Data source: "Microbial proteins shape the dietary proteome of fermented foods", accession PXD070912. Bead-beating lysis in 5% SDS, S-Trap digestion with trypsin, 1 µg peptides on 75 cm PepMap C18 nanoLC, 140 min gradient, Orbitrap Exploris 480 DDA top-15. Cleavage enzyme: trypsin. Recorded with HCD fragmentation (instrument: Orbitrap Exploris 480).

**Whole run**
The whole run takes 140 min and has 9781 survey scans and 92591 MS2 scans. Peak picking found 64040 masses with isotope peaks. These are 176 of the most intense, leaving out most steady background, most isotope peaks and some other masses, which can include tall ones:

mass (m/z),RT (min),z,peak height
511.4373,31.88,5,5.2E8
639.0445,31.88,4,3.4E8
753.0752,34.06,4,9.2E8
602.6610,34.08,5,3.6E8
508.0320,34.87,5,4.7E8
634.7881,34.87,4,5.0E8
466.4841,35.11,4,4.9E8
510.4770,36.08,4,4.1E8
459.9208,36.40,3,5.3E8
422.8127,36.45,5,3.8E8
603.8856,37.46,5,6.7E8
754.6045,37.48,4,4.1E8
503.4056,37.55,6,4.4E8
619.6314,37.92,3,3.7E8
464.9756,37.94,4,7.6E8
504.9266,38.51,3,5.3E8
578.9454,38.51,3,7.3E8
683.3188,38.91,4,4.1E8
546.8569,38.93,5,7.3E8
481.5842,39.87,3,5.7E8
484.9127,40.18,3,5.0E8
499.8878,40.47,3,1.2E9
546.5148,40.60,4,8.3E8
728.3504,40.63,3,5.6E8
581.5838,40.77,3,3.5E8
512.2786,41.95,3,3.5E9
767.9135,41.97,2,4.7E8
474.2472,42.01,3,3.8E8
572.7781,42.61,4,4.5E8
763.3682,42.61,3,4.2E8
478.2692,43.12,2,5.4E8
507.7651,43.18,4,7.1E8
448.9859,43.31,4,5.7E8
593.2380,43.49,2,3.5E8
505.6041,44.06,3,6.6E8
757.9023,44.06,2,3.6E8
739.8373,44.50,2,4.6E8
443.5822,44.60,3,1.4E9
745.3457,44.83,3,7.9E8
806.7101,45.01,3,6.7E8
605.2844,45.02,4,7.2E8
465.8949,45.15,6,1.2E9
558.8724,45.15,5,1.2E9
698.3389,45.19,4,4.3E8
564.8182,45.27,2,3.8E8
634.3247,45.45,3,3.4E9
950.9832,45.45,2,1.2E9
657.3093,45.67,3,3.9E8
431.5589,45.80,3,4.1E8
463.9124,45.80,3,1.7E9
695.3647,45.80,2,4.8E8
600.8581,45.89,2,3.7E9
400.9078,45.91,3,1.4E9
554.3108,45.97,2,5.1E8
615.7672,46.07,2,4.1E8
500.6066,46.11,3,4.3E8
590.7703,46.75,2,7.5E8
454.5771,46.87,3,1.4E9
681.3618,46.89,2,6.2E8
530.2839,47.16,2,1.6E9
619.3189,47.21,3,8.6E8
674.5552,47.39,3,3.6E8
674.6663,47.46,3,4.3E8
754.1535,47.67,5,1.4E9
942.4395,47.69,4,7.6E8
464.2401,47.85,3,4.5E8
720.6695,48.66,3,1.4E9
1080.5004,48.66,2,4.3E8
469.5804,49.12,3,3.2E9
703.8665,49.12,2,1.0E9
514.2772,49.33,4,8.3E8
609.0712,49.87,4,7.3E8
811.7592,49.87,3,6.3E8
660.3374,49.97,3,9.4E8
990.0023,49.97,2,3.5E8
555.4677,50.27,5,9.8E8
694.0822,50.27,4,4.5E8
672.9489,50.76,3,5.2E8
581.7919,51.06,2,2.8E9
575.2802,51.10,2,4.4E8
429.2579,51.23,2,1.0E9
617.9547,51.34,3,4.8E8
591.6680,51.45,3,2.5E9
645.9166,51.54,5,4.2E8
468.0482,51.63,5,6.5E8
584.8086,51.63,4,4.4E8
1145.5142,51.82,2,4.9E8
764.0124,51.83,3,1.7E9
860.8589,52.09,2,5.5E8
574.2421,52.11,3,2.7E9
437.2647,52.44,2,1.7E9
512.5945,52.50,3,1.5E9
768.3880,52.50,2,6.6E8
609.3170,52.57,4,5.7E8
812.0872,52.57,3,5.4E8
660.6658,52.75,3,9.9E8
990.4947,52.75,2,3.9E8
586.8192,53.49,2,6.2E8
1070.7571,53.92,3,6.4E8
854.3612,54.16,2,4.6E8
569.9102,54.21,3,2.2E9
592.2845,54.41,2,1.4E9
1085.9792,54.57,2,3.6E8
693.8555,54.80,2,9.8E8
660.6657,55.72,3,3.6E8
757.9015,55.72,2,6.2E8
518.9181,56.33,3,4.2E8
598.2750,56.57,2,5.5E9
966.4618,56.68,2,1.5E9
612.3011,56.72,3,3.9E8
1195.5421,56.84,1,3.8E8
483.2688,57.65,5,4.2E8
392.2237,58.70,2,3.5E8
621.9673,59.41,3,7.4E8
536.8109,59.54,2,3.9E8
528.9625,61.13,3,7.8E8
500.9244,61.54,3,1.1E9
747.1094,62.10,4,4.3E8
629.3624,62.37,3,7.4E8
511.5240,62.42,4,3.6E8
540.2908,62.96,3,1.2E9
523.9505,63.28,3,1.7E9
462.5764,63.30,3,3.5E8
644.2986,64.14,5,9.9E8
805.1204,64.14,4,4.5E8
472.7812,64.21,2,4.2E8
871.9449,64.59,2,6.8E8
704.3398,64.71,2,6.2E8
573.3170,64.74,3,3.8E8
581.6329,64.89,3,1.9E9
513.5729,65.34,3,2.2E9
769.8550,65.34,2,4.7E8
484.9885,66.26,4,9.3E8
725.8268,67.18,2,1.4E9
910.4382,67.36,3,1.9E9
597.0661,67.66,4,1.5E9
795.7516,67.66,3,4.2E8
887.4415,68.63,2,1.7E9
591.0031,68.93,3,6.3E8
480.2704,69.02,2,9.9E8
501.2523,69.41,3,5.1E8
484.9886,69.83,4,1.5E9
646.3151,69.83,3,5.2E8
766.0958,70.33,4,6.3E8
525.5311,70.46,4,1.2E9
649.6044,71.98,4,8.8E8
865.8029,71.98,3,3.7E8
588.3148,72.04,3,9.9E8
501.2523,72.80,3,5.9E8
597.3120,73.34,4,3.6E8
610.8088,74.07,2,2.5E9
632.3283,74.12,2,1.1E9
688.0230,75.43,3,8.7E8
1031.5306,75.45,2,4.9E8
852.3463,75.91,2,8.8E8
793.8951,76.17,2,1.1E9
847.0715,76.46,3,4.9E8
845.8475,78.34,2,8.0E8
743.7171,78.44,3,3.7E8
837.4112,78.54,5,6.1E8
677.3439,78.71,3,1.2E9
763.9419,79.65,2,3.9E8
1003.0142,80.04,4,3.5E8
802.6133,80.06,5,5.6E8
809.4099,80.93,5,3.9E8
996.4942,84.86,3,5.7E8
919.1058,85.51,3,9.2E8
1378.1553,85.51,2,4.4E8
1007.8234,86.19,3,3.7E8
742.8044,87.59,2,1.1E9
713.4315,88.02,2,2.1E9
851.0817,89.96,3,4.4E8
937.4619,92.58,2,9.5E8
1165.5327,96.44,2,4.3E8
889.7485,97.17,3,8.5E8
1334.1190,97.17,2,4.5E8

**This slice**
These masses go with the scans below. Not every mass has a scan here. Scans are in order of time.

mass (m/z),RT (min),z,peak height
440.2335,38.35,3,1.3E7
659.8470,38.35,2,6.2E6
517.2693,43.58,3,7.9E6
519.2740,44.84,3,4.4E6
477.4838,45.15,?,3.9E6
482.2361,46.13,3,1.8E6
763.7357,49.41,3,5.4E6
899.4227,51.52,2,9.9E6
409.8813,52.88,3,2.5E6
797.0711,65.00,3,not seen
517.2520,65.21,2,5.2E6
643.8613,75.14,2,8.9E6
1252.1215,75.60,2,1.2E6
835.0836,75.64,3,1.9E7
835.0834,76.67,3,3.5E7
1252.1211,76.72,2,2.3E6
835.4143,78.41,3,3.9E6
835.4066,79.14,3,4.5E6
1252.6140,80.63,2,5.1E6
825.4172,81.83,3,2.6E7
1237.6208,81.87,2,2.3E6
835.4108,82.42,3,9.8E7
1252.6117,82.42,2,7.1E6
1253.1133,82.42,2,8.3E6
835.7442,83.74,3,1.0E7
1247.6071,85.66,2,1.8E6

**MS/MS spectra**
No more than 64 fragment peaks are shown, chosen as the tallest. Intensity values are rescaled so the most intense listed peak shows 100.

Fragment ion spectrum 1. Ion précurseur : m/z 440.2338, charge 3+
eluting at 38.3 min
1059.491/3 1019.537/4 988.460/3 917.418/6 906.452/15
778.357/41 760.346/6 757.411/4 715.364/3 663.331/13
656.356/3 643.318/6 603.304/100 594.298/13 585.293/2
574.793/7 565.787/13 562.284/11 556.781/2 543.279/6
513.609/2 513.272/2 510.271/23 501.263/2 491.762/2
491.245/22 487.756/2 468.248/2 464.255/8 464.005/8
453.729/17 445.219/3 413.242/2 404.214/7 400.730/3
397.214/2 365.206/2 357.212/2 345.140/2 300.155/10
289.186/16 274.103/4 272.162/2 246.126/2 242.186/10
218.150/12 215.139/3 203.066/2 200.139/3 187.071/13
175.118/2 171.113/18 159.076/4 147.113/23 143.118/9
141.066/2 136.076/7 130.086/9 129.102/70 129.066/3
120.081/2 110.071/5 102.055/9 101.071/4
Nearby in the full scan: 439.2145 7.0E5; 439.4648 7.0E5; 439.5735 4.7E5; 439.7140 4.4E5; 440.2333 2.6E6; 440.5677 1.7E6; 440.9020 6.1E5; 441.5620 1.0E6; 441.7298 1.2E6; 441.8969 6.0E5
Peak identities:
147.113 y1 +K
218.150 y2 +A
289.186 y3 +A
404.214 y4 +D
491.245 y5 +S
246.126 y5++
562.284 y6 +A
663.331 y7 +T
778.357 y8 +D
906.452 y9 +K
453.729 y9++
1019.537 y10 +L
510.271 y10++
574.793 y11++ +E
603.304 y12++ +G
171.113 b2 +LG
300.155 b3 +E
413.242 b4 +L
656.356 b6 +KD
757.411 b7 +T
129.102 y1-H2O
130.086 y1-NH3
200.139 y2-H2O
760.346 y8-H2O
445.219 y9-NH3++
501.263 y10-H2O++
565.787 y11-H2O++
594.298 y12-H2O++
143.118 a2
272.162 a3
141.066 int AS-H2O
159.076 int AS
187.071 int GE
203.066 int SD
242.186 int LK
274.103 int ASD
345.140 int ASDA
357.212 int LKD
102.055 Imm-E
Shortlist:
- LGELKDTASDAAK [99%]

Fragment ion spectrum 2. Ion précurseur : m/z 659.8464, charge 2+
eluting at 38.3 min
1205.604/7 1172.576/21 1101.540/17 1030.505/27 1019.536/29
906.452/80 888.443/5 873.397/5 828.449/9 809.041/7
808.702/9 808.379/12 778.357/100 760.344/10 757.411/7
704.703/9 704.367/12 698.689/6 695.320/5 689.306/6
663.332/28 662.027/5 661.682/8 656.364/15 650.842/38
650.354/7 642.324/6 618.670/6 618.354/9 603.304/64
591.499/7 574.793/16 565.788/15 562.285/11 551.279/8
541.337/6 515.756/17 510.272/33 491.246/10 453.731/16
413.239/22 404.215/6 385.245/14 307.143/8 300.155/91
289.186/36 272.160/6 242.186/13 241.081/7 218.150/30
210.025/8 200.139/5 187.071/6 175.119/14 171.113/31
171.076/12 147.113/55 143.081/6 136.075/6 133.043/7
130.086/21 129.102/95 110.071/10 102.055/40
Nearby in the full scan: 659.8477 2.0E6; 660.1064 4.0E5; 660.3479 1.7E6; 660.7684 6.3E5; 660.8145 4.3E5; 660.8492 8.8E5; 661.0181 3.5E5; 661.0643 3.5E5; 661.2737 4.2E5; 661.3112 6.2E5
The same neutral mass as scan 1, at another charge and at about the same time. The peaks in common include scan 1's y7, y8, y9, y9++, y10, y10++, y11++ and y12++.
Peak identities:
147.113 y1 +K
218.150 y2 +A
289.186 y3 +A
404.215 y4 +D
491.246 y5 +S
562.285 y6 +A
663.332 y7 +T
778.357 y8 +D
906.452 y9 +K
453.731 y9++
1019.536 y10 +L
510.272 y10++
574.793 y11++ +E
1205.604 y12 +G
603.304 y12++
171.113 b2 +LG
300.155 b3 +E
413.239 b4 +L
541.337 b5 +K
656.364 b6 +D
757.411 b7 +T
828.449 b8 +A
1030.505 b10 +SD
515.756 b10++
1101.540 b11 +A
551.279 b11++
1172.576 b12 +A
129.102 y1-H2O
130.086 y1-NH3
200.139 y2-H2O
760.344 y8-H2O
888.443 y9-H2O
565.788 y11-H2O++
272.160 a3
385.245 a4
650.842 parent-H2O++
143.081 int AA
187.071 int GE
242.186 int LK
102.055 Imm-E
Shortlist:
- LGELKDTASDAAK [99%]

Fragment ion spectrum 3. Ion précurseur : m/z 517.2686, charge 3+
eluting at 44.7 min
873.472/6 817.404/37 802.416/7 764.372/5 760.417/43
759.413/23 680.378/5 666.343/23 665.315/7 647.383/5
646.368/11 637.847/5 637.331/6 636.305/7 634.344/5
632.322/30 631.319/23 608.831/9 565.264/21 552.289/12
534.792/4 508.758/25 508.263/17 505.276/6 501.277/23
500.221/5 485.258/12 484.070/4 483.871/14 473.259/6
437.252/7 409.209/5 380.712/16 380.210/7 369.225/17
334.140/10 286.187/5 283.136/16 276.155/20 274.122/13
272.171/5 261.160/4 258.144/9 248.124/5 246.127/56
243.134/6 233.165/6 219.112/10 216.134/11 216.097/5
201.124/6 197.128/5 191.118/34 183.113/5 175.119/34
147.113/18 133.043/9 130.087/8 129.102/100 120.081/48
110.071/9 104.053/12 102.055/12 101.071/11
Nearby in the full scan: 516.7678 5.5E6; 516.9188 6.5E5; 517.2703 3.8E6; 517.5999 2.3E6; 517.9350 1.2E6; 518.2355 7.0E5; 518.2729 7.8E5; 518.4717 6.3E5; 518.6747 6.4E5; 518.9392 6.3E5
Peak identities:
147.113 y1 +K
817.404 y9
409.209 y9++
473.259 y10++ +K
552.289 y12++ +AS
608.831 y13++ +L
666.343 y14++ +D
219.112 b2 +AF
334.140 b3 +D
508.758 b10++
129.102 y1-H2O
130.087 y1-NH3
191.118 a2
216.097 int AGS
102.055 Imm-E
120.081 Imm-F
Shortlist:
- AFDLASKPEGAGSATK [90%]

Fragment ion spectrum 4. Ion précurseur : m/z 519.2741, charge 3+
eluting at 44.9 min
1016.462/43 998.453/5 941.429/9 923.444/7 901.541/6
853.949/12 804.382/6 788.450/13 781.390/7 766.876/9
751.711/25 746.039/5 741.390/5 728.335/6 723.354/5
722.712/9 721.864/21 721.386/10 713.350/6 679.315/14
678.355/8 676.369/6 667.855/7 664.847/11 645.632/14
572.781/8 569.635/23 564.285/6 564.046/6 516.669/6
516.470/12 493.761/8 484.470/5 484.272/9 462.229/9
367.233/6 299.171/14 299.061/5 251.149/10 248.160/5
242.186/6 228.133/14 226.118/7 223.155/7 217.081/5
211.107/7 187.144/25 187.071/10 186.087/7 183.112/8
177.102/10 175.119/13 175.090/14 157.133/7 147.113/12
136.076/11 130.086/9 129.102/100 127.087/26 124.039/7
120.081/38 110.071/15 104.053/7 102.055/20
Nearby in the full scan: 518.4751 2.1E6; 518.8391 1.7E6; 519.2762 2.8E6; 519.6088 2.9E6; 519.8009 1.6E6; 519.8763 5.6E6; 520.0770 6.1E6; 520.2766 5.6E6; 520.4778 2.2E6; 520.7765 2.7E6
Peak identities:
804.382 y7
1016.462 y9 +PD
572.781 y10++ +K
664.847 y12++ +AL
721.864 y13++ +N
228.133 b2 +LN
299.171 b3 +A
676.369 b12++
187.071 y2-H2O
998.453 y9-H2O
713.350 y13-NH3++
211.107 b2-NH3
667.855 b12-NH3++
102.055 Imm-E
Shortlist:
- LNALKPDNRIESEG [99%]

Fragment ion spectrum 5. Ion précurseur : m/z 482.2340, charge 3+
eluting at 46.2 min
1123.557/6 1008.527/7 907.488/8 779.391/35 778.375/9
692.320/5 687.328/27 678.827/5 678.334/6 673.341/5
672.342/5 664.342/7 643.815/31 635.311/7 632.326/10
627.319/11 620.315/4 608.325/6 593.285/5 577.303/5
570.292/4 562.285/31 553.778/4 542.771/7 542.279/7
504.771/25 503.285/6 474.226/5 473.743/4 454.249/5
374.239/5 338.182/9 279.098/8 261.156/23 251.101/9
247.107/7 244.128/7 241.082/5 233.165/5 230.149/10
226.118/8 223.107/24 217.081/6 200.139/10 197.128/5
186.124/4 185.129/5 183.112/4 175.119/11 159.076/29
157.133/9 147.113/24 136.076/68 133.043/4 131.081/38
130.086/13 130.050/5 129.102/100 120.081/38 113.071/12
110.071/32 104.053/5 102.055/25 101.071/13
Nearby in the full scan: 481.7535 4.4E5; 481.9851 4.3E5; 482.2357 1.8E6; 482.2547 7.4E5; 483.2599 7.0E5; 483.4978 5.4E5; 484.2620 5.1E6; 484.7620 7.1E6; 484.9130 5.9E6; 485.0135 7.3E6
Peak identities:
147.113 y1 +K
261.156 y2 +N
131.081 y2++
374.239 y3 +I
503.285 y4 +E
632.326 y5 +E
779.391 y6 +F
907.488 y7 +K
454.249 y7++
1008.527 y8 +T
504.771 y8++
1123.557 y9 +D
562.285 y9++
643.815 y10++ +Y
687.328 y11++ +S
159.076 b2 +AS
129.102 y1-H2O
130.086 y1-NH3
244.128 y2-NH3
553.778 y9-NH3++
635.311 y10-NH3++
678.334 y11-H2O++
678.827 y11-NH3++
217.081 int DT
223.107 int SY-CO
230.149 int TK
251.101 int SY
279.098 int YD
102.055 Imm-E
120.081 Imm-F
136.076 Imm-Y
Shortlist:
- ASYDTKFEEINK [99%]

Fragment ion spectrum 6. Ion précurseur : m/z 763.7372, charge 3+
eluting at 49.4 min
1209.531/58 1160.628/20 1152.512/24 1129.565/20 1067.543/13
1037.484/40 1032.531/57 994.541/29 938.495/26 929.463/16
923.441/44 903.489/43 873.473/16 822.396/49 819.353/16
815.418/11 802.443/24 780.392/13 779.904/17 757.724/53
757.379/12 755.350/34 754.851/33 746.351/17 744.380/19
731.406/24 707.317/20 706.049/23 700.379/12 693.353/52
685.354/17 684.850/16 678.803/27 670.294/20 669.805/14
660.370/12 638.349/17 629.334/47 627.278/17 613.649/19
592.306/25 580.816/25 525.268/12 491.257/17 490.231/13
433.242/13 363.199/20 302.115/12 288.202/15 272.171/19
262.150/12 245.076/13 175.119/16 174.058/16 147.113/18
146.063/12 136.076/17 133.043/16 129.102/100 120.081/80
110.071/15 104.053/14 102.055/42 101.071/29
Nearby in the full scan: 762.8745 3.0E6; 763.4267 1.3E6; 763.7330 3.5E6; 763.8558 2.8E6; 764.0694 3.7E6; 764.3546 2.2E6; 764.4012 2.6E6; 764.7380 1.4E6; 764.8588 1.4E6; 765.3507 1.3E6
Peak identities:
147.113 y1 +K
433.242 y5
660.370 y7 +NI
731.406 y8 +A
802.443 y9 +A
903.489 y10 +T
1032.531 y11 +E
1160.628 y12 +K
580.816 y12++
873.473 y18++
994.541 y21++ +GGK
706.049 y22+++ +Q
174.058 b1 +(+42.01)-M
302.115 b2 +Q
1129.565 b11
629.334 b12++ +K
744.380 b14++ +ET
779.904 b15++ +A
815.418 b16++ +A
129.102 y1-H2O
684.850 b13-H2O++
146.063 a1
757.724 parent-H2O+++
101.071 Imm-Q
102.055 Imm-E
104.053 Imm-M
685.354 b13-H2O++ M+1
Shortlist:
- (+42.01)-MQGGKKAGESIKETAANIGASAK [99%]
Apparently also in the isolation window: LGFGDNTETTQTSR/2 at m/z 763.86, with y1 175.119, y2 262.150, y3 363.199, b5 490.231, y4 491.257, y5 592.306, y6 693.353, y7 822.396, y8 923.441, y9 1037.484, y10 1152.512, y11 1209.531

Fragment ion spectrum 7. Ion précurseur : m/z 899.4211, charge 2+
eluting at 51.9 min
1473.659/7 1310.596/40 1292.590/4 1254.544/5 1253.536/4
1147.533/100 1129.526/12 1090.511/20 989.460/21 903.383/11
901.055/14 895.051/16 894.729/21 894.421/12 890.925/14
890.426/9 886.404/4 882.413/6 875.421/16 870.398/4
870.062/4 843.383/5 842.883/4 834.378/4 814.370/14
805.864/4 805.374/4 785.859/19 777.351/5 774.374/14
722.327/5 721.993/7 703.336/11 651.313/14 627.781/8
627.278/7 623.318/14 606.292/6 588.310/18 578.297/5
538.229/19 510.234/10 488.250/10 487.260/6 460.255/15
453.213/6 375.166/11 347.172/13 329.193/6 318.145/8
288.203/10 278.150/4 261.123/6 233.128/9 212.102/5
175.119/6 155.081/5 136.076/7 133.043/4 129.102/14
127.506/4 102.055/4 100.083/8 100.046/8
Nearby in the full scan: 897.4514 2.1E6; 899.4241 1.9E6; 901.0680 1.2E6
Peak identities:
175.119 y1 +R
329.193 y3 +GP
487.260 y5 +GT
588.310 y6 +T
703.336 y7 +D
774.374 y8 +A
875.421 y9 +T
989.460 y10 +N
1090.511 y11 +T
1147.533 y12 +G
1310.596 y13 +Y
1473.659 y14 +Y
785.859 y15++ +P
814.370 y16++ +G
842.883 y17++ +G
488.250 b5
651.313 b6 +Y
1129.526 y12-H2O
1292.590 y13-H2O
777.351 y15-NH3++
805.864 y16-NH3++
460.255 a5
623.318 a6
890.426 parent-H2O++
155.081 int GP
212.102 int GGP
233.128 int PY-CO
261.123 int PY
318.145 int GPY
375.166 int GGPY
136.076 Imm-Y
843.383 y17++ M+1
890.925 parent-H2O++ M+1
Shortlist:
- IGGPYYGTNTADTGTGPR [99%]

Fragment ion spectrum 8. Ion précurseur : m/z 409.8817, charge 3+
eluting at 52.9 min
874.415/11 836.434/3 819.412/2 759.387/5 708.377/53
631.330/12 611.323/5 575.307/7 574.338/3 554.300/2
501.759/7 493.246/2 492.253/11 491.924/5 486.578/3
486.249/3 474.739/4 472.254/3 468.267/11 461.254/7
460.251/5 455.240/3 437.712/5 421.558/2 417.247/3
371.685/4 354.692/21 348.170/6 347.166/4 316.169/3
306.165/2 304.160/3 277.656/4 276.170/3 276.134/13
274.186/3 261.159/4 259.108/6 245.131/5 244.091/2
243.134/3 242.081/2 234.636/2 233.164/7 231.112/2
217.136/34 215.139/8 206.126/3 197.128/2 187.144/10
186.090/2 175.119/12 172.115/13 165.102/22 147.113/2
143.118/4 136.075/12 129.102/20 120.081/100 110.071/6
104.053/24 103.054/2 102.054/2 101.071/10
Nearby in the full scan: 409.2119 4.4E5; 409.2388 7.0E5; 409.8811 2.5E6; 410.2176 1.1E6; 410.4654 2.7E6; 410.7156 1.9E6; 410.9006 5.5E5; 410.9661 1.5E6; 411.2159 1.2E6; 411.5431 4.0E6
Peak identities:
175.119 y1 +R
304.160 y2 +E
417.247 y3 +I
554.300 y4 +H
277.656 y4++
611.323 y5 +G
306.165 y5++
708.377 y6 +P
354.692 y6++
836.434 y7 +Q
492.253 y8++ +F
245.131 b2 +ML
819.412 y7-NH3
217.136 a2
215.139 int IE-CO
233.164 int LF-CO
243.134 int IE
261.159 int LF
276.134 int FQ
101.071 Imm-Q
102.054 Imm-E
104.053 Imm-M
110.071 Imm-H
120.081 Imm-F
Shortlist:
- MLFQPGHIER [99%]

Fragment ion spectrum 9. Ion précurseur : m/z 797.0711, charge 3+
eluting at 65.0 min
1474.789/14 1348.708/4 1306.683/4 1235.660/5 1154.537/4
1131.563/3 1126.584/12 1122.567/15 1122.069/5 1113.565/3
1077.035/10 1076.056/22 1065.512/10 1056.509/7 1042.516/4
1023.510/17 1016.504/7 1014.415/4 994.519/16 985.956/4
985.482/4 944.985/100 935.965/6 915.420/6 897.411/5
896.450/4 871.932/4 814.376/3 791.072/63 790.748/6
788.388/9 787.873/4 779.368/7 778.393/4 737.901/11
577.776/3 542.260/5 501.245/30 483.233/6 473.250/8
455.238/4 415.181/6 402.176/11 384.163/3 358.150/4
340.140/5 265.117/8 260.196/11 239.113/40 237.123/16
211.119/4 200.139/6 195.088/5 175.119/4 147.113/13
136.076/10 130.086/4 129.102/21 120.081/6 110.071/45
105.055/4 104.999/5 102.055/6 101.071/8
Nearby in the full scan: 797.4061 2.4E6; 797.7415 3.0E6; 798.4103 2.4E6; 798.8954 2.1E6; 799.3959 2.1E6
Peak identities:
147.113 y1 +K
260.196 y2 +L
1023.510 y8
1122.567 y9 +V
1235.660 y10 +L
1306.683 y11 +A
1474.789 y13 +PA
737.901 y13++
896.450 y16++ +SET
944.985 y17++ +P
994.519 y18++ +V
1076.056 y19++ +Y
1126.584 y20++ +T
239.113 b2 +HT
402.176 b3 +Y
501.245 b4 +V
814.376 b7 +PSE
915.420 b8 +T
542.260 b10++ +PA
1154.537 b11 +A
577.776 b11++
871.932 b16++
1065.512 b19++ +EEE
129.102 y1-H2O
130.086 y1-NH3
935.965 y17-H2O++
384.163 b3-H2O
483.233 b4-H2O
897.411 b8-H2O
1348.708 b13-H2O
1056.509 b19-H2O++
211.119 a2
473.250 a4
791.072 parent-H2O+++
237.123 int TY-CO
265.117 int TY
415.181 int PSET
102.055 Imm-E
110.071 Imm-H
136.076 Imm-Y
Shortlist:
- HTYVPSETPAALVGYREEELK [99%]

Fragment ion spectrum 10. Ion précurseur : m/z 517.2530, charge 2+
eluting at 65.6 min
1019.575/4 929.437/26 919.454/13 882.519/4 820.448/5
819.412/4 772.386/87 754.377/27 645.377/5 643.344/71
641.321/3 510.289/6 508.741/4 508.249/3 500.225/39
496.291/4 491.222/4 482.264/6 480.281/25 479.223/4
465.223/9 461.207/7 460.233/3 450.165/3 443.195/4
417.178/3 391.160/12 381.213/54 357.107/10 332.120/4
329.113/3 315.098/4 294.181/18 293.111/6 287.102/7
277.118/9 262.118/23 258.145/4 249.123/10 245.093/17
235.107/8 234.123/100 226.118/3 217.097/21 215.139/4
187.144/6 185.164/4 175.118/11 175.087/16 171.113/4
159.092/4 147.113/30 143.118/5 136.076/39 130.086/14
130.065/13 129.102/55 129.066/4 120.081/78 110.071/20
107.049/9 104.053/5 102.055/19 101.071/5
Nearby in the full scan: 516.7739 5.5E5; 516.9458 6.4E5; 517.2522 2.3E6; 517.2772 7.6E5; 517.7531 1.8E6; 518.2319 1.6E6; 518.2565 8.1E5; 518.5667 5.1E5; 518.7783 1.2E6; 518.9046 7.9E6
Peak identities:
147.113 y1 +K
294.181 y2 +F
381.213 y3 +S
480.281 y4 +V
643.344 y5 +Y
772.386 y6 +E
919.454 y7 +F
460.233 y7++
262.118 b2 +NF
391.160 b3 +E
129.102 y1-H2O
130.086 y1-NH3
754.377 y6-H2O
245.093 b2-NH3
234.123 a2
508.249 parent-H2O++
508.741 parent-NH3++
217.097 int SF-H2O
235.107 int SF
249.123 int FE-CO
277.118 int FE
293.111 int EY
102.055 Imm-E
120.081 Imm-F
136.076 Imm-Y
Shortlist:
- NFEYVSFK [99%]

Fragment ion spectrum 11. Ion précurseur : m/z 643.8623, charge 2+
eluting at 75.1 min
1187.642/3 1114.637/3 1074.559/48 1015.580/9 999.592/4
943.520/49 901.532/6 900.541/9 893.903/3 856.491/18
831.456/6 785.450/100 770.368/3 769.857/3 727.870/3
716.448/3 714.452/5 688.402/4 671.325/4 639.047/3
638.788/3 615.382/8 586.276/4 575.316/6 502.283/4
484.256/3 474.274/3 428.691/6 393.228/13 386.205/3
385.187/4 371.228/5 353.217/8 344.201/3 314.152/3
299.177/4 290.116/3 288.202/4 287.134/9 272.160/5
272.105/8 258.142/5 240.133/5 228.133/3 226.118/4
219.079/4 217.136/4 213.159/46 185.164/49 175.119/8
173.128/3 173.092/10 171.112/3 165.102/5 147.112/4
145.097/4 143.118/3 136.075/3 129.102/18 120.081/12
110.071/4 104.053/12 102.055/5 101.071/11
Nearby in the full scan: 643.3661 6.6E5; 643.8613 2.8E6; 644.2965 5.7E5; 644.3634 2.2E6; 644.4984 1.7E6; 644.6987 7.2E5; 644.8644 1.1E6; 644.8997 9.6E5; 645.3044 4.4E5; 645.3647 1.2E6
Peak identities:
175.119 y1 +R
288.202 y2 +L
575.316 y5 +SAE
688.402 y6 +L
785.450 y7 +P
393.228 y7++
856.491 y8 +A
943.520 y9 +S
1074.559 y10 +M
1187.642 y11 +L
213.159 b2 +VL
344.201 b3 +M
484.256 b5-H2O
185.164 a2
219.079 int MS
272.105 int MSA-H2O
272.160 int LSA
290.116 int MSA
102.055 Imm-E
104.053 Imm-M
Shortlist:
- VLMSAPLSAELR [99%]

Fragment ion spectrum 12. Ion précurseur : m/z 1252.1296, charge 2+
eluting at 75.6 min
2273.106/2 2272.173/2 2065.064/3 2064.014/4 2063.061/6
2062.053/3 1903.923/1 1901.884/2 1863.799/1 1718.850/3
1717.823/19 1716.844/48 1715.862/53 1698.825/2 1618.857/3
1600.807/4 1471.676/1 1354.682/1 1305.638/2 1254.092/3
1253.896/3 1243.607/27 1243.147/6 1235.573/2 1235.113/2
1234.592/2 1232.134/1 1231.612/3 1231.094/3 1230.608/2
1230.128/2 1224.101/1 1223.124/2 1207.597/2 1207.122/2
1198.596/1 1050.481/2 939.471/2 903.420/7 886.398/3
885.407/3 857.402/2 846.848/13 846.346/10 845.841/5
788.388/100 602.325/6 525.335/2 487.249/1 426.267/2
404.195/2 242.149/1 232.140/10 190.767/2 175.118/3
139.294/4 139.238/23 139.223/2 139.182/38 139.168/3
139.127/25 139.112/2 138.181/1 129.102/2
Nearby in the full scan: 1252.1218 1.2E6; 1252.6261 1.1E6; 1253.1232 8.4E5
Peak identities:
175.118 y1 +R
232.140 y2 +G
602.325 y5 +LQE
788.388 y7 +GE
903.420 y8 +D
1050.481 y9 +F
1305.638 y11 +RV
426.267 b4
525.335 b5 +V
1198.596 b11
1354.682 b12 +R
1600.807 b14 +VF
1715.862 b15 +D
1901.884 b17 +GE
885.407 y8-H2O
886.398 y8-NH3
1207.597 y21-H2O++
1698.825 b15-NH3
1243.607 parent-NH3++
242.149 int IQ
Shortlist:
- ALIQVVNC(+57.02)NGERVFDGELQEGR [90%]

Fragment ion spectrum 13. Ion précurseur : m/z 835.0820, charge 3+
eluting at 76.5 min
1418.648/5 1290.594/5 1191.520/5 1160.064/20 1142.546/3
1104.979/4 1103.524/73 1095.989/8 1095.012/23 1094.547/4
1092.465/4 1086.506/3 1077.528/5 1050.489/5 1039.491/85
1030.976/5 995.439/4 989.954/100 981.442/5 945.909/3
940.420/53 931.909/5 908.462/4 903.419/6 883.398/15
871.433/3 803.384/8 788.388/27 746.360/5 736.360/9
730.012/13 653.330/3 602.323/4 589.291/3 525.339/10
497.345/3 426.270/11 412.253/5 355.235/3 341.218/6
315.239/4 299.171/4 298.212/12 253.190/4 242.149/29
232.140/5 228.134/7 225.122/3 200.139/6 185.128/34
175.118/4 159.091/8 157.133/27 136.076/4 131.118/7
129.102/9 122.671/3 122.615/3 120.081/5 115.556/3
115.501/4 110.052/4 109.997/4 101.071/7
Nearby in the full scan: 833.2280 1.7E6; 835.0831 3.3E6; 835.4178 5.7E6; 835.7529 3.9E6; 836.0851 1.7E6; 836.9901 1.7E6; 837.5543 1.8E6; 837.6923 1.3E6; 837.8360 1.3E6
Same neutral mass as scan 12, at another charge. The peaks in common include scan 12's b4, b5, y1, y2, y5, y7, y8 and y9.
Peak identities:
175.118 y1 +R
232.140 y2 +G
602.323 y5 +LQE
788.388 y7 +GE
903.419 y8 +D
1050.489 y9 +F
653.330 y11++ +RV
746.360 y13++ +GE
803.384 y14++ +N
883.398 y15++ +C(+57.02)
940.420 y16++ +N
989.954 y17++ +V
1039.491 y18++ +V
1103.524 y19++ +Q
1160.064 y20++ +I
185.128 b2 +AL
298.212 b3 +I
426.270 b4 +Q
525.339 b5 +V
931.909 y16-NH3++
981.442 y17-NH3++
1030.976 y18-NH3++
1095.012 y19-NH3++
157.133 a2
497.345 a5
200.139 int QV-CO
228.134 int QV
242.149 int IQ
341.218 int IQV
355.235 int LIQ
101.071 Imm-Q
120.081 Imm-F
Shortlist:
- ALIQVVNC(+57.02)NGERVFDGELQEGR [99%]

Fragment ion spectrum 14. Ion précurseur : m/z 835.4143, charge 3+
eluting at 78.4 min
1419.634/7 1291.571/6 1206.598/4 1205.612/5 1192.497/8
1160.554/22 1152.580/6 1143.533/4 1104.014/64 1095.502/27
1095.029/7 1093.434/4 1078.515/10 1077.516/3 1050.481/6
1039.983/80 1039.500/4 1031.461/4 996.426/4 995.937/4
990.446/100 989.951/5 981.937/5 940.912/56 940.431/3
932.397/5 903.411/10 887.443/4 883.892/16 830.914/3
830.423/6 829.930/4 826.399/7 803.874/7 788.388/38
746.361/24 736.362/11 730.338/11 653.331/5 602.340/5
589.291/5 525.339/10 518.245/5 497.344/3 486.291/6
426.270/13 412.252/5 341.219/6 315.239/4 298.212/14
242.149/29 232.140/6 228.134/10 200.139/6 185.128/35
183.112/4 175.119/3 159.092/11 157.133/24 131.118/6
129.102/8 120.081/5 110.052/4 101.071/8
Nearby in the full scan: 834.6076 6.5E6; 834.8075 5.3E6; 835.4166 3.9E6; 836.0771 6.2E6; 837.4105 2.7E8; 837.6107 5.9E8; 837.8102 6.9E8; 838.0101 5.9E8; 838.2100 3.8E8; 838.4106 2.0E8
Against scan 12, this peptide measures about 0.98 Da heavier. Shared peaks include scan 12's b4, b5, y1, y2, y7, y8 and y9.
Peak identities:
175.119 y1 +R
232.140 y2 +G
788.388 y7
903.411 y8 +D
1050.481 y9 +F
653.331 y11++ +RV
746.361 y13++ +GE
803.874 y14++ +N(+0.98)
883.892 y15++ +C(+57.02)
940.912 y16++ +N
990.446 y17++ +V
1039.983 y18++ +V
1104.014 y19++ +Q
1160.554 y20++ +I
185.128 b2 +AL
298.212 b3 +I
426.270 b4 +Q
525.339 b5 +V
932.397 y16-NH3++
981.937 y17-NH3++
1031.461 y18-NH3++
1095.502 y19-NH3++
157.133 a2
497.344 a5
200.139 int QV-CO
228.134 int QV
242.149 int IQ
341.219 int IQV
101.071 Imm-Q
120.081 Imm-F
Shortlist:
- ALIQVVNC(+57.02)N(+0.98)GERVFDGELQEGR [99%]

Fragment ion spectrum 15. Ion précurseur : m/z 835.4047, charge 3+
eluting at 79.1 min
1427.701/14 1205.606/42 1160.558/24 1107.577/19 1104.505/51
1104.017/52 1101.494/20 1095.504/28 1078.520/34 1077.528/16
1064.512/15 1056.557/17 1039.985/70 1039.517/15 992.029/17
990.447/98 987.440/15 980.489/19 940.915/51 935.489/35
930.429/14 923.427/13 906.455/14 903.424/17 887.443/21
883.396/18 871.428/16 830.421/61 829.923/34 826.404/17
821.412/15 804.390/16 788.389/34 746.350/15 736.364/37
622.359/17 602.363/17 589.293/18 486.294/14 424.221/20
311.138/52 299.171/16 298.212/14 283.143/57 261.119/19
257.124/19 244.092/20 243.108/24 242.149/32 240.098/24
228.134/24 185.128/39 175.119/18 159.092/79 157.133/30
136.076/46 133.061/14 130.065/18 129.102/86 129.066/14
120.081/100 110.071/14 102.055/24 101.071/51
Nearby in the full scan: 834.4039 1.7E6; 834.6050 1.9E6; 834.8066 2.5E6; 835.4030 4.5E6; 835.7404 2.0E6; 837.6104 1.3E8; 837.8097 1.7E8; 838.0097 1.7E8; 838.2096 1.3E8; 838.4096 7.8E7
Same precursor as scan 14. A modification may sit on another residue here, which would move the fragments between the two sites. Shared peaks include that scan's y7, y8, y13++, y16++, y17++, y18++, y19++ and y20++.
Peak identities:
175.119 y1 +R
788.389 y7
903.424 y8 +D
746.350 y13++
883.396 y15++ +C(+57.02)N
940.915 y16++ +N(+0.98)
990.447 y17++ +V
1039.985 y18++ +V
1104.017 y19++ +Q
1160.558 y20++ +I
185.128 b2 +AL
298.212 b3 +I
887.443 b16++
1095.504 y19-NH3++
157.133 a2
101.071 Imm-Q
102.055 Imm-E
120.081 Imm-F
Shortlist:
- ALIQVVN(+0.98)C(+57.02)NGERVFDGELQEGR [70%]
- ALIQVVNC(+57.02)N(+0.98)GERVFDGELQEGR [15%]

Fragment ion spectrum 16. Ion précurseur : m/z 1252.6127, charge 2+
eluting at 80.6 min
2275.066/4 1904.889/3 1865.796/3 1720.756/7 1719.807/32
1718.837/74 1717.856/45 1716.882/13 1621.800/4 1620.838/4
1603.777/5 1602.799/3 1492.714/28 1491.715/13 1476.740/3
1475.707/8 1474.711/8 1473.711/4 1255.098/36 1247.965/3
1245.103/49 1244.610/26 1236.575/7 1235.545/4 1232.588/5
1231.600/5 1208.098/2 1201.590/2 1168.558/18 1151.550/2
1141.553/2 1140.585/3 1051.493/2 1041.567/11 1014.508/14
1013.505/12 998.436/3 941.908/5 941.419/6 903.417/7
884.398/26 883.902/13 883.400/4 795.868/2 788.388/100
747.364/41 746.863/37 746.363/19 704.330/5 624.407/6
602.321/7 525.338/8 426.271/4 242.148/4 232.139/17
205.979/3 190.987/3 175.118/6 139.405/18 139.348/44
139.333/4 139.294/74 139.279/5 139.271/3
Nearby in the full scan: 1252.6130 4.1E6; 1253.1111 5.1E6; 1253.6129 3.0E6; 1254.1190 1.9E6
Peak identities:
175.118 y1 +R
232.139 y2 +G
602.321 y5 +LQE
788.388 y7 +GE
903.417 y8 +D
1491.715 y13
746.363 y13++
426.271 b4
525.338 b5 +V
624.407 b6 +V
1013.505 b9 +NC(+57.02)N(+0.98)
1473.711 y13-H2O
1151.550 y20-H2O++
1208.098 y21-H2O++
1014.508 b9 M+1
Shortlist:
- ALIQVVNC(+57.02)N(+0.98)GERVFDGELQEGR [40%]

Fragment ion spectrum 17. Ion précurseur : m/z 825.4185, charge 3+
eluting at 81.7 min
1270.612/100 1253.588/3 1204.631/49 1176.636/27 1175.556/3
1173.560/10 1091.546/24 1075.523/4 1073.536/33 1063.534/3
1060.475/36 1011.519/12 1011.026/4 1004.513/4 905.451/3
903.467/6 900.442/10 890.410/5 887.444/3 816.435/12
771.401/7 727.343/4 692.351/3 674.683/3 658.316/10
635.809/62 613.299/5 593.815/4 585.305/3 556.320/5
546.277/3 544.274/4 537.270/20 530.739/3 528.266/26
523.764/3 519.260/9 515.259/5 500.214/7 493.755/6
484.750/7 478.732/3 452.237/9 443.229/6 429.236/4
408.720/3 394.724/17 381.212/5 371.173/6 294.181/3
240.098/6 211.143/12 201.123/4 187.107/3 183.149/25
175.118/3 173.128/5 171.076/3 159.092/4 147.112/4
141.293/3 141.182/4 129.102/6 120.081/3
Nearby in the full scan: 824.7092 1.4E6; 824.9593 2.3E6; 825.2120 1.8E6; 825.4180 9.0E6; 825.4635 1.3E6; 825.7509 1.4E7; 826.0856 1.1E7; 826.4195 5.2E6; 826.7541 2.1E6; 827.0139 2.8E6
Peak identities:
147.112 y1 +K
294.181 y2 +F
381.212 y3 +S
544.274 y4 +Y
658.316 y5 +N
771.401 y6 +I
900.442 y7 +E
1060.475 y8 +C(+57.02)
530.739 y8++
1173.560 y9 +I
1270.612 y10 +P
635.809 y10++
692.351 y11++ +I
187.107 b2 +VS
556.320 b5 +VRN
816.435 b7 +PY
408.720 b7++
903.467 b8 +S
452.237 b8++
1004.513 b9 +T
1091.546 b10 +S
546.277 b10++
1204.631 b11 +I
129.102 y1-H2O
1253.588 y10-NH3
443.229 b8-H2O++
493.755 b9-H2O++
1073.536 b10-H2O
537.270 b10-H2O++
593.815 b11-H2O++
1176.636 a11
173.128 int SI-CO
183.149 int IP-CO
201.123 int SI
211.143 int IP
371.173 int PIC(+57.02)
500.214 int PIC(+57.02)E
613.299 int PIC(+57.02)EI
727.343 int PIC(+57.02)EIN
120.081 Imm-F
Shortlist:
- VSVRNPYSTSIPIC(+57.02)EINYSFK [99%]

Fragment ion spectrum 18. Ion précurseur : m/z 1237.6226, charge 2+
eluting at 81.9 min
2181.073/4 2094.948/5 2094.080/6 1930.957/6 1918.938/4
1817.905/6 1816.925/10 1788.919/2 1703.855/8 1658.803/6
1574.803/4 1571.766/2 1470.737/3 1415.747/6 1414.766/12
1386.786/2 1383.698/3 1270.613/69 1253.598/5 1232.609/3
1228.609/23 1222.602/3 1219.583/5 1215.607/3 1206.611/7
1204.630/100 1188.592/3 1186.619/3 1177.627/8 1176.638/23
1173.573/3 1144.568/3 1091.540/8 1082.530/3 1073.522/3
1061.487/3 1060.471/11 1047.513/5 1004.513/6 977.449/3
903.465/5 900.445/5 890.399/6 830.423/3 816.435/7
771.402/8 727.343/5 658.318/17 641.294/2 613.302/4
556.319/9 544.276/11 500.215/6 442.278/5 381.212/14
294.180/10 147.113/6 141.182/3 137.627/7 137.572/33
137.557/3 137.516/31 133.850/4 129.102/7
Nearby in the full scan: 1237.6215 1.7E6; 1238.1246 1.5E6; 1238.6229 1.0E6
Same neutral mass as scan 17, at another charge and at about the same time. Recurring here: that scan's y3, y4, y5, y6, y7, y8, y9 and y10.
Peak identities:
147.113 y1 +K
294.180 y2 +F
381.212 y3 +S
544.276 y4 +Y
658.318 y5 +N
771.402 y6 +I
900.445 y7 +E
1060.471 y8 +C(+57.02)
1173.573 y9 +I
1270.613 y10 +P
1383.698 y11 +I
1470.737 y12 +S
1571.766 y13 +T
1658.803 y14 +S
1918.938 y16 +PY
1144.568 y19++ +VRN
442.278 b4
556.319 b5 +N
816.435 b7 +PY
903.465 b8 +S
1004.513 b9 +T
1091.540 b10 +S
1204.630 b11 +I
1414.766 b13 +PI
1574.803 b14 +C(+57.02)
1703.855 b15 +E
1816.925 b16 +I
1930.957 b17 +N
1047.513 b18++ +Y
2181.073 b19 +S
129.102 y1-H2O
641.294 y5-NH3
1253.598 y10-NH3
1186.619 b11-H2O
1082.530 b19-NH3++
1176.638 a11
1788.919 a16
1228.609 parent-H2O++
500.215 int PIC(+57.02)E
613.302 int PIC(+57.02)EI
727.343 int PIC(+57.02)EIN
Shortlist:
- VSVRNPYSTSIPIC(+57.02)EINYSFK [99%]

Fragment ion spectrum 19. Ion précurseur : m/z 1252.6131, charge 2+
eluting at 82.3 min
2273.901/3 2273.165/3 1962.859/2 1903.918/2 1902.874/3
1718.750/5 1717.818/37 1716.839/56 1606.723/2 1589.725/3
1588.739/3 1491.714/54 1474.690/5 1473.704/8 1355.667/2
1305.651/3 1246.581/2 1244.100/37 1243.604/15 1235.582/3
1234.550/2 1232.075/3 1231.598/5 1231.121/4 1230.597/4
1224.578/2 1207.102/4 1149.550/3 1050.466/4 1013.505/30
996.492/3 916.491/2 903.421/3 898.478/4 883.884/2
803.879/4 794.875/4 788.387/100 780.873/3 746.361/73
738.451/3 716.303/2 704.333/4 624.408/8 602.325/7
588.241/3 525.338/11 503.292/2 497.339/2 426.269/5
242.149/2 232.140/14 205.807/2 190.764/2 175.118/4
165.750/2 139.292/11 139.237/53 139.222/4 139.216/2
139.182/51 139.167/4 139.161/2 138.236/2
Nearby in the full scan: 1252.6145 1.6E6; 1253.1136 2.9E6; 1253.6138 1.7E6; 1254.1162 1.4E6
The same neutral mass as scan 14, in a different charge state, but 4 min later. Shared peaks include that scan's b5, y1, y2, y7, y8, y13++, y14++ and y15++.
Peak identities:
175.118 y1 +R
232.140 y2 +G
602.325 y5 +LQE
788.387 y7 +GE
903.421 y8 +D
1149.550 y10 +VF
1305.651 y11 +R
1491.714 y13 +GE
746.361 y13++
803.879 y14++ +N(+0.98)
883.884 y15++ +C(+57.02)
426.269 b4
525.338 b5 +V
624.408 b6 +V
738.451 b7 +N
898.478 b8 +C(+57.02)
1013.505 b9 +N(+0.98)
1355.667 b12 +GER
1716.839 b15 +VFD
1473.704 y13-H2O
1474.690 y13-NH3
1588.739 y14-H2O
1589.725 y14-NH3
794.875 y14-H2O++
1962.859 y17-NH3
1243.604 parent-H2O++
1244.100 parent-NH3++
242.149 int IQ
Shortlist:
- ALIQVVNC(+57.02)N(+0.98)GERVFDGELQEGR [99%]

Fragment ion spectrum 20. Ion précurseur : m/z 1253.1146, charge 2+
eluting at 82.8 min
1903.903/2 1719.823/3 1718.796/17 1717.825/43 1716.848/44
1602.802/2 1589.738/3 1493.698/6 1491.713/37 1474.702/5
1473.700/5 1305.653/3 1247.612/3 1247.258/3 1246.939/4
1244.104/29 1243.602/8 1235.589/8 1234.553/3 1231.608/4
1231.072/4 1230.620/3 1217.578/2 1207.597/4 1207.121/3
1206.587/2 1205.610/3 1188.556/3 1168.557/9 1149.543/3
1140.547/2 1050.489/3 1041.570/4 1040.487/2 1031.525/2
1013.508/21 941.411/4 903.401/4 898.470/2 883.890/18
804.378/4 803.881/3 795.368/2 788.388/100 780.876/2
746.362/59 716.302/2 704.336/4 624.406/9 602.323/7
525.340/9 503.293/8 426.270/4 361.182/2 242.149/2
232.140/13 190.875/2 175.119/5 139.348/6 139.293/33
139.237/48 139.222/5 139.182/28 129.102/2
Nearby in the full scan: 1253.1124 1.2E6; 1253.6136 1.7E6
Peak identities:
175.119 y1 +R
232.140 y2 +G
361.182 y3 +E
602.323 y5 +LQ
788.388 y7 +GE
1050.489 y9 +FD
1149.543 y10 +V
1305.653 y11 +R
1491.713 y13 +GE
746.362 y13++
803.881 y14++ +N(+0.98)
883.890 y15++ +C(+57.02)
426.270 b4
525.340 b5 +V
624.406 b6 +V
1013.508 b9 +NC(+57.02)N(+0.98)
1716.848 b15
1473.700 y13-H2O
1474.702 y13-NH3
795.368 y14-NH3++
1243.602 parent-H2O++
1244.104 parent-NH3++
242.149 int IQ
804.378 y14++ M+1
Shortlist:
- ALIQVVNC(+57.02)N(+0.98)GERVFDGELQEGR at M+1 [75%]
- ALIQVVN(+0.98)C(+57.02)N(+0.98)GERVFDGELQEGR [10%]

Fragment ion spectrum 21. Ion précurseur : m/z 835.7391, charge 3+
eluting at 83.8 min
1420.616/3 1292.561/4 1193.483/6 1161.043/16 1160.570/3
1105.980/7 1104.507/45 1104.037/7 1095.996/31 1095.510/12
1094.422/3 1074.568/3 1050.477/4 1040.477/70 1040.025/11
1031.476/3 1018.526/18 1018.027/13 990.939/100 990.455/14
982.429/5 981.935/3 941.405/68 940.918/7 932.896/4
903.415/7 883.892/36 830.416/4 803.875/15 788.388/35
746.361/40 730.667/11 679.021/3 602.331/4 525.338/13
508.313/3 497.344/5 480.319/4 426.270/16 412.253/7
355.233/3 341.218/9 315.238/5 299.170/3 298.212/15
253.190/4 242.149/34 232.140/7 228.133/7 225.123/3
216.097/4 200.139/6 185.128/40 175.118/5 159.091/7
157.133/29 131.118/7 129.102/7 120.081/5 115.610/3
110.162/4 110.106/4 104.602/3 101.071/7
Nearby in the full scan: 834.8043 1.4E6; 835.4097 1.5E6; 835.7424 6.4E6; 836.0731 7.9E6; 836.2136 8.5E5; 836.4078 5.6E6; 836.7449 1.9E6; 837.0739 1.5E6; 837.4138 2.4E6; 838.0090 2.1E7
Against scan 14, the neutral mass is about 0.97 Da heavier. Shared peaks include scan 14's y1, y2, y7, y8, y9, y13++, y14++ and y15++. Moved by the same mass, divided by the ion's charge: scan 14's y16++ to 941.405, y17++ to 990.939, y18++ to 1040.477, y19++ to 1104.507, y20++ to 1161.043.
Peak identities:
175.118 y1 +R
232.140 y2 +G
602.331 y5 +LQE
788.388 y7 +GE
903.415 y8 +D
1050.477 y9 +F
746.361 y13++
803.875 y14++ +N(+0.98)
883.892 y15++ +C(+57.02)
941.405 y16++ +N(+0.98)
990.939 y17++ +V
1040.477 y18++ +V
1104.507 y19++ +Q
1161.043 y20++ +I
185.128 b2 +AL
298.212 b3 +I
426.270 b4 +Q
525.338 b5 +V
932.896 y16-NH3++
981.935 y17-H2O++
982.429 y17-NH3++
1031.476 y18-H2O++
1095.996 y19-NH3++
508.313 b5-NH3
157.133 a2
497.344 a5
200.139 int QV-CO
228.133 int QV
242.149 int IQ
341.218 int IQV
355.233 int LIQ
101.071 Imm-Q
120.081 Imm-F
Shortlist:
- ALIQVVN(+0.98)C(+57.02)N(+0.98)GERVFDGELQEGR [99%]

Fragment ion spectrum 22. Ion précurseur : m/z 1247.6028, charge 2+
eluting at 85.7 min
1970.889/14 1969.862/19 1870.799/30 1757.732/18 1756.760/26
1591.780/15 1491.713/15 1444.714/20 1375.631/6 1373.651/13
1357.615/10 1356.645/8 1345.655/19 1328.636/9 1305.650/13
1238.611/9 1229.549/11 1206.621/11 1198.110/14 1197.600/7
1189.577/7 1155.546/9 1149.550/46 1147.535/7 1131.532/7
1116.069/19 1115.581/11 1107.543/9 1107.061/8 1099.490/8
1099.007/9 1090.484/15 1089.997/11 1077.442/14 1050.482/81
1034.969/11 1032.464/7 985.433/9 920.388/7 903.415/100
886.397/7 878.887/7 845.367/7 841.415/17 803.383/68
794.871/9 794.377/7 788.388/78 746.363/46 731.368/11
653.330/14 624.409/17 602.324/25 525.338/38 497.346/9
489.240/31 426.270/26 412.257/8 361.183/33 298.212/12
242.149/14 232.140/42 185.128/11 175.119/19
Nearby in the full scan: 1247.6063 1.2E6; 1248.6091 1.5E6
Relative to scan 13, the neutral mass is about 9.03 Da lighter. Shared peaks include scan 13's y2, y5, y7, y8, y9, y11++, y13++ and y14++. Shifted by that mass, divided by the ion's charge: scan 13's y15++ to 878.887, y17++ to 985.433, y18++ to 1034.969, y19++ to 1099.007, y20++ to 1155.546.
Peak identities:
175.119 y1 +R
232.140 y2 +G
361.183 y3 +E
489.240 y4 +Q
602.324 y5 +L
731.368 y6 +E
788.388 y7 +G
903.415 y8 +D
1050.482 y9 +F
1149.550 y10 +V
1305.650 y11 +R
653.330 y11++
1491.713 y13 +GE
746.363 y13++
803.383 y14++ +N
1756.760 y15 +C(+47.98)
878.887 y15++
1870.799 y16 +N
1969.862 y17 +V
985.433 y17++
1034.969 y18++ +V
1099.007 y19++ +Q
1155.546 y20++ +I
185.128 b2 +AL
298.212 b3 +I
426.270 b4 +Q
525.338 b5 +V
624.409 b6 +V
1345.655 b12
1444.714 b13 +V
1591.780 b14 +F
1032.464 y9-H2O
1131.532 y10-H2O
794.377 y14-H2O++
794.871 y14-NH3++
1089.997 y19-H2O++
1090.484 y19-NH3++
497.346 a5
242.149 int IQ
Shortlist:
- ALIQVVNC(+47.98)NGERVFDGELQEGR [90%]

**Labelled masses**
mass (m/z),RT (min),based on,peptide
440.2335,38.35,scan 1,LGELKDTASDAAK
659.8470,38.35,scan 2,LGELKDTASDAAK
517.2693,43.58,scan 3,AFDLASKPEGAGSATK
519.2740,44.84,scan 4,LNALKPDNRIESEG
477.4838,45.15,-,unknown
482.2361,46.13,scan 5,ASYDTKFEEINK
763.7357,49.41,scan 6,(+42.01)-MQGGKKAGESIKETAANIGASAK
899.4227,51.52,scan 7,IGGPYYGTNTADTGTGPR
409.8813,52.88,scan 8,MLFQPGHIER
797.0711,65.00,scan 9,HTYVPSETPAALVGYREEELK
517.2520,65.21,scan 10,NFEYVSFK
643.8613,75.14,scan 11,VLMSAPLSAELR
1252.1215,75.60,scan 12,ALIQVVNC(+57.02)NGERVFDGELQEGR
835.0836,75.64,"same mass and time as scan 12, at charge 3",ALIQVVNC(+57.02)NGERVFDGELQEGR
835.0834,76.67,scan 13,ALIQVVNC(+57.02)NGERVFDGELQEGR
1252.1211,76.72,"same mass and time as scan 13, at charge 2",ALIQVVNC(+57.02)NGERVFDGELQEGR
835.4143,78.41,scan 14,ALIQVVNC(+57.02)N(+0.98)GERVFDGELQEGR
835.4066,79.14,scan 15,ALIQVVN(+0.98)C(+57.02)NGERVFDGELQEGR (site uncertain)
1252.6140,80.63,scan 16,ALIQVVNC(+57.02)N(+0.98)GERVFDGELQEGR (only a guess)
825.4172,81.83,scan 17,VSVRNPYSTSIPIC(+57.02)EINYSFK
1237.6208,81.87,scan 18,VSVRNPYSTSIPIC(+57.02)EINYSFK
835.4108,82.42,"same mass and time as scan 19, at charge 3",ALIQVVNC(+57.02)N(+0.98)GERVFDGELQEGR
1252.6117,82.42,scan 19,ALIQVVNC(+57.02)N(+0.98)GERVFDGELQEGR
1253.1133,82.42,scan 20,ALIQVVNC(+57.02)N(+0.98)GERVFDGELQEGR at M+1 (uncertain)
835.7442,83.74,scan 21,ALIQVVN(+0.98)C(+57.02)N(+0.98)GERVFDGELQEGR
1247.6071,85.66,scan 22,ALIQVVNC(+47.98)NGERVFDGELQEGR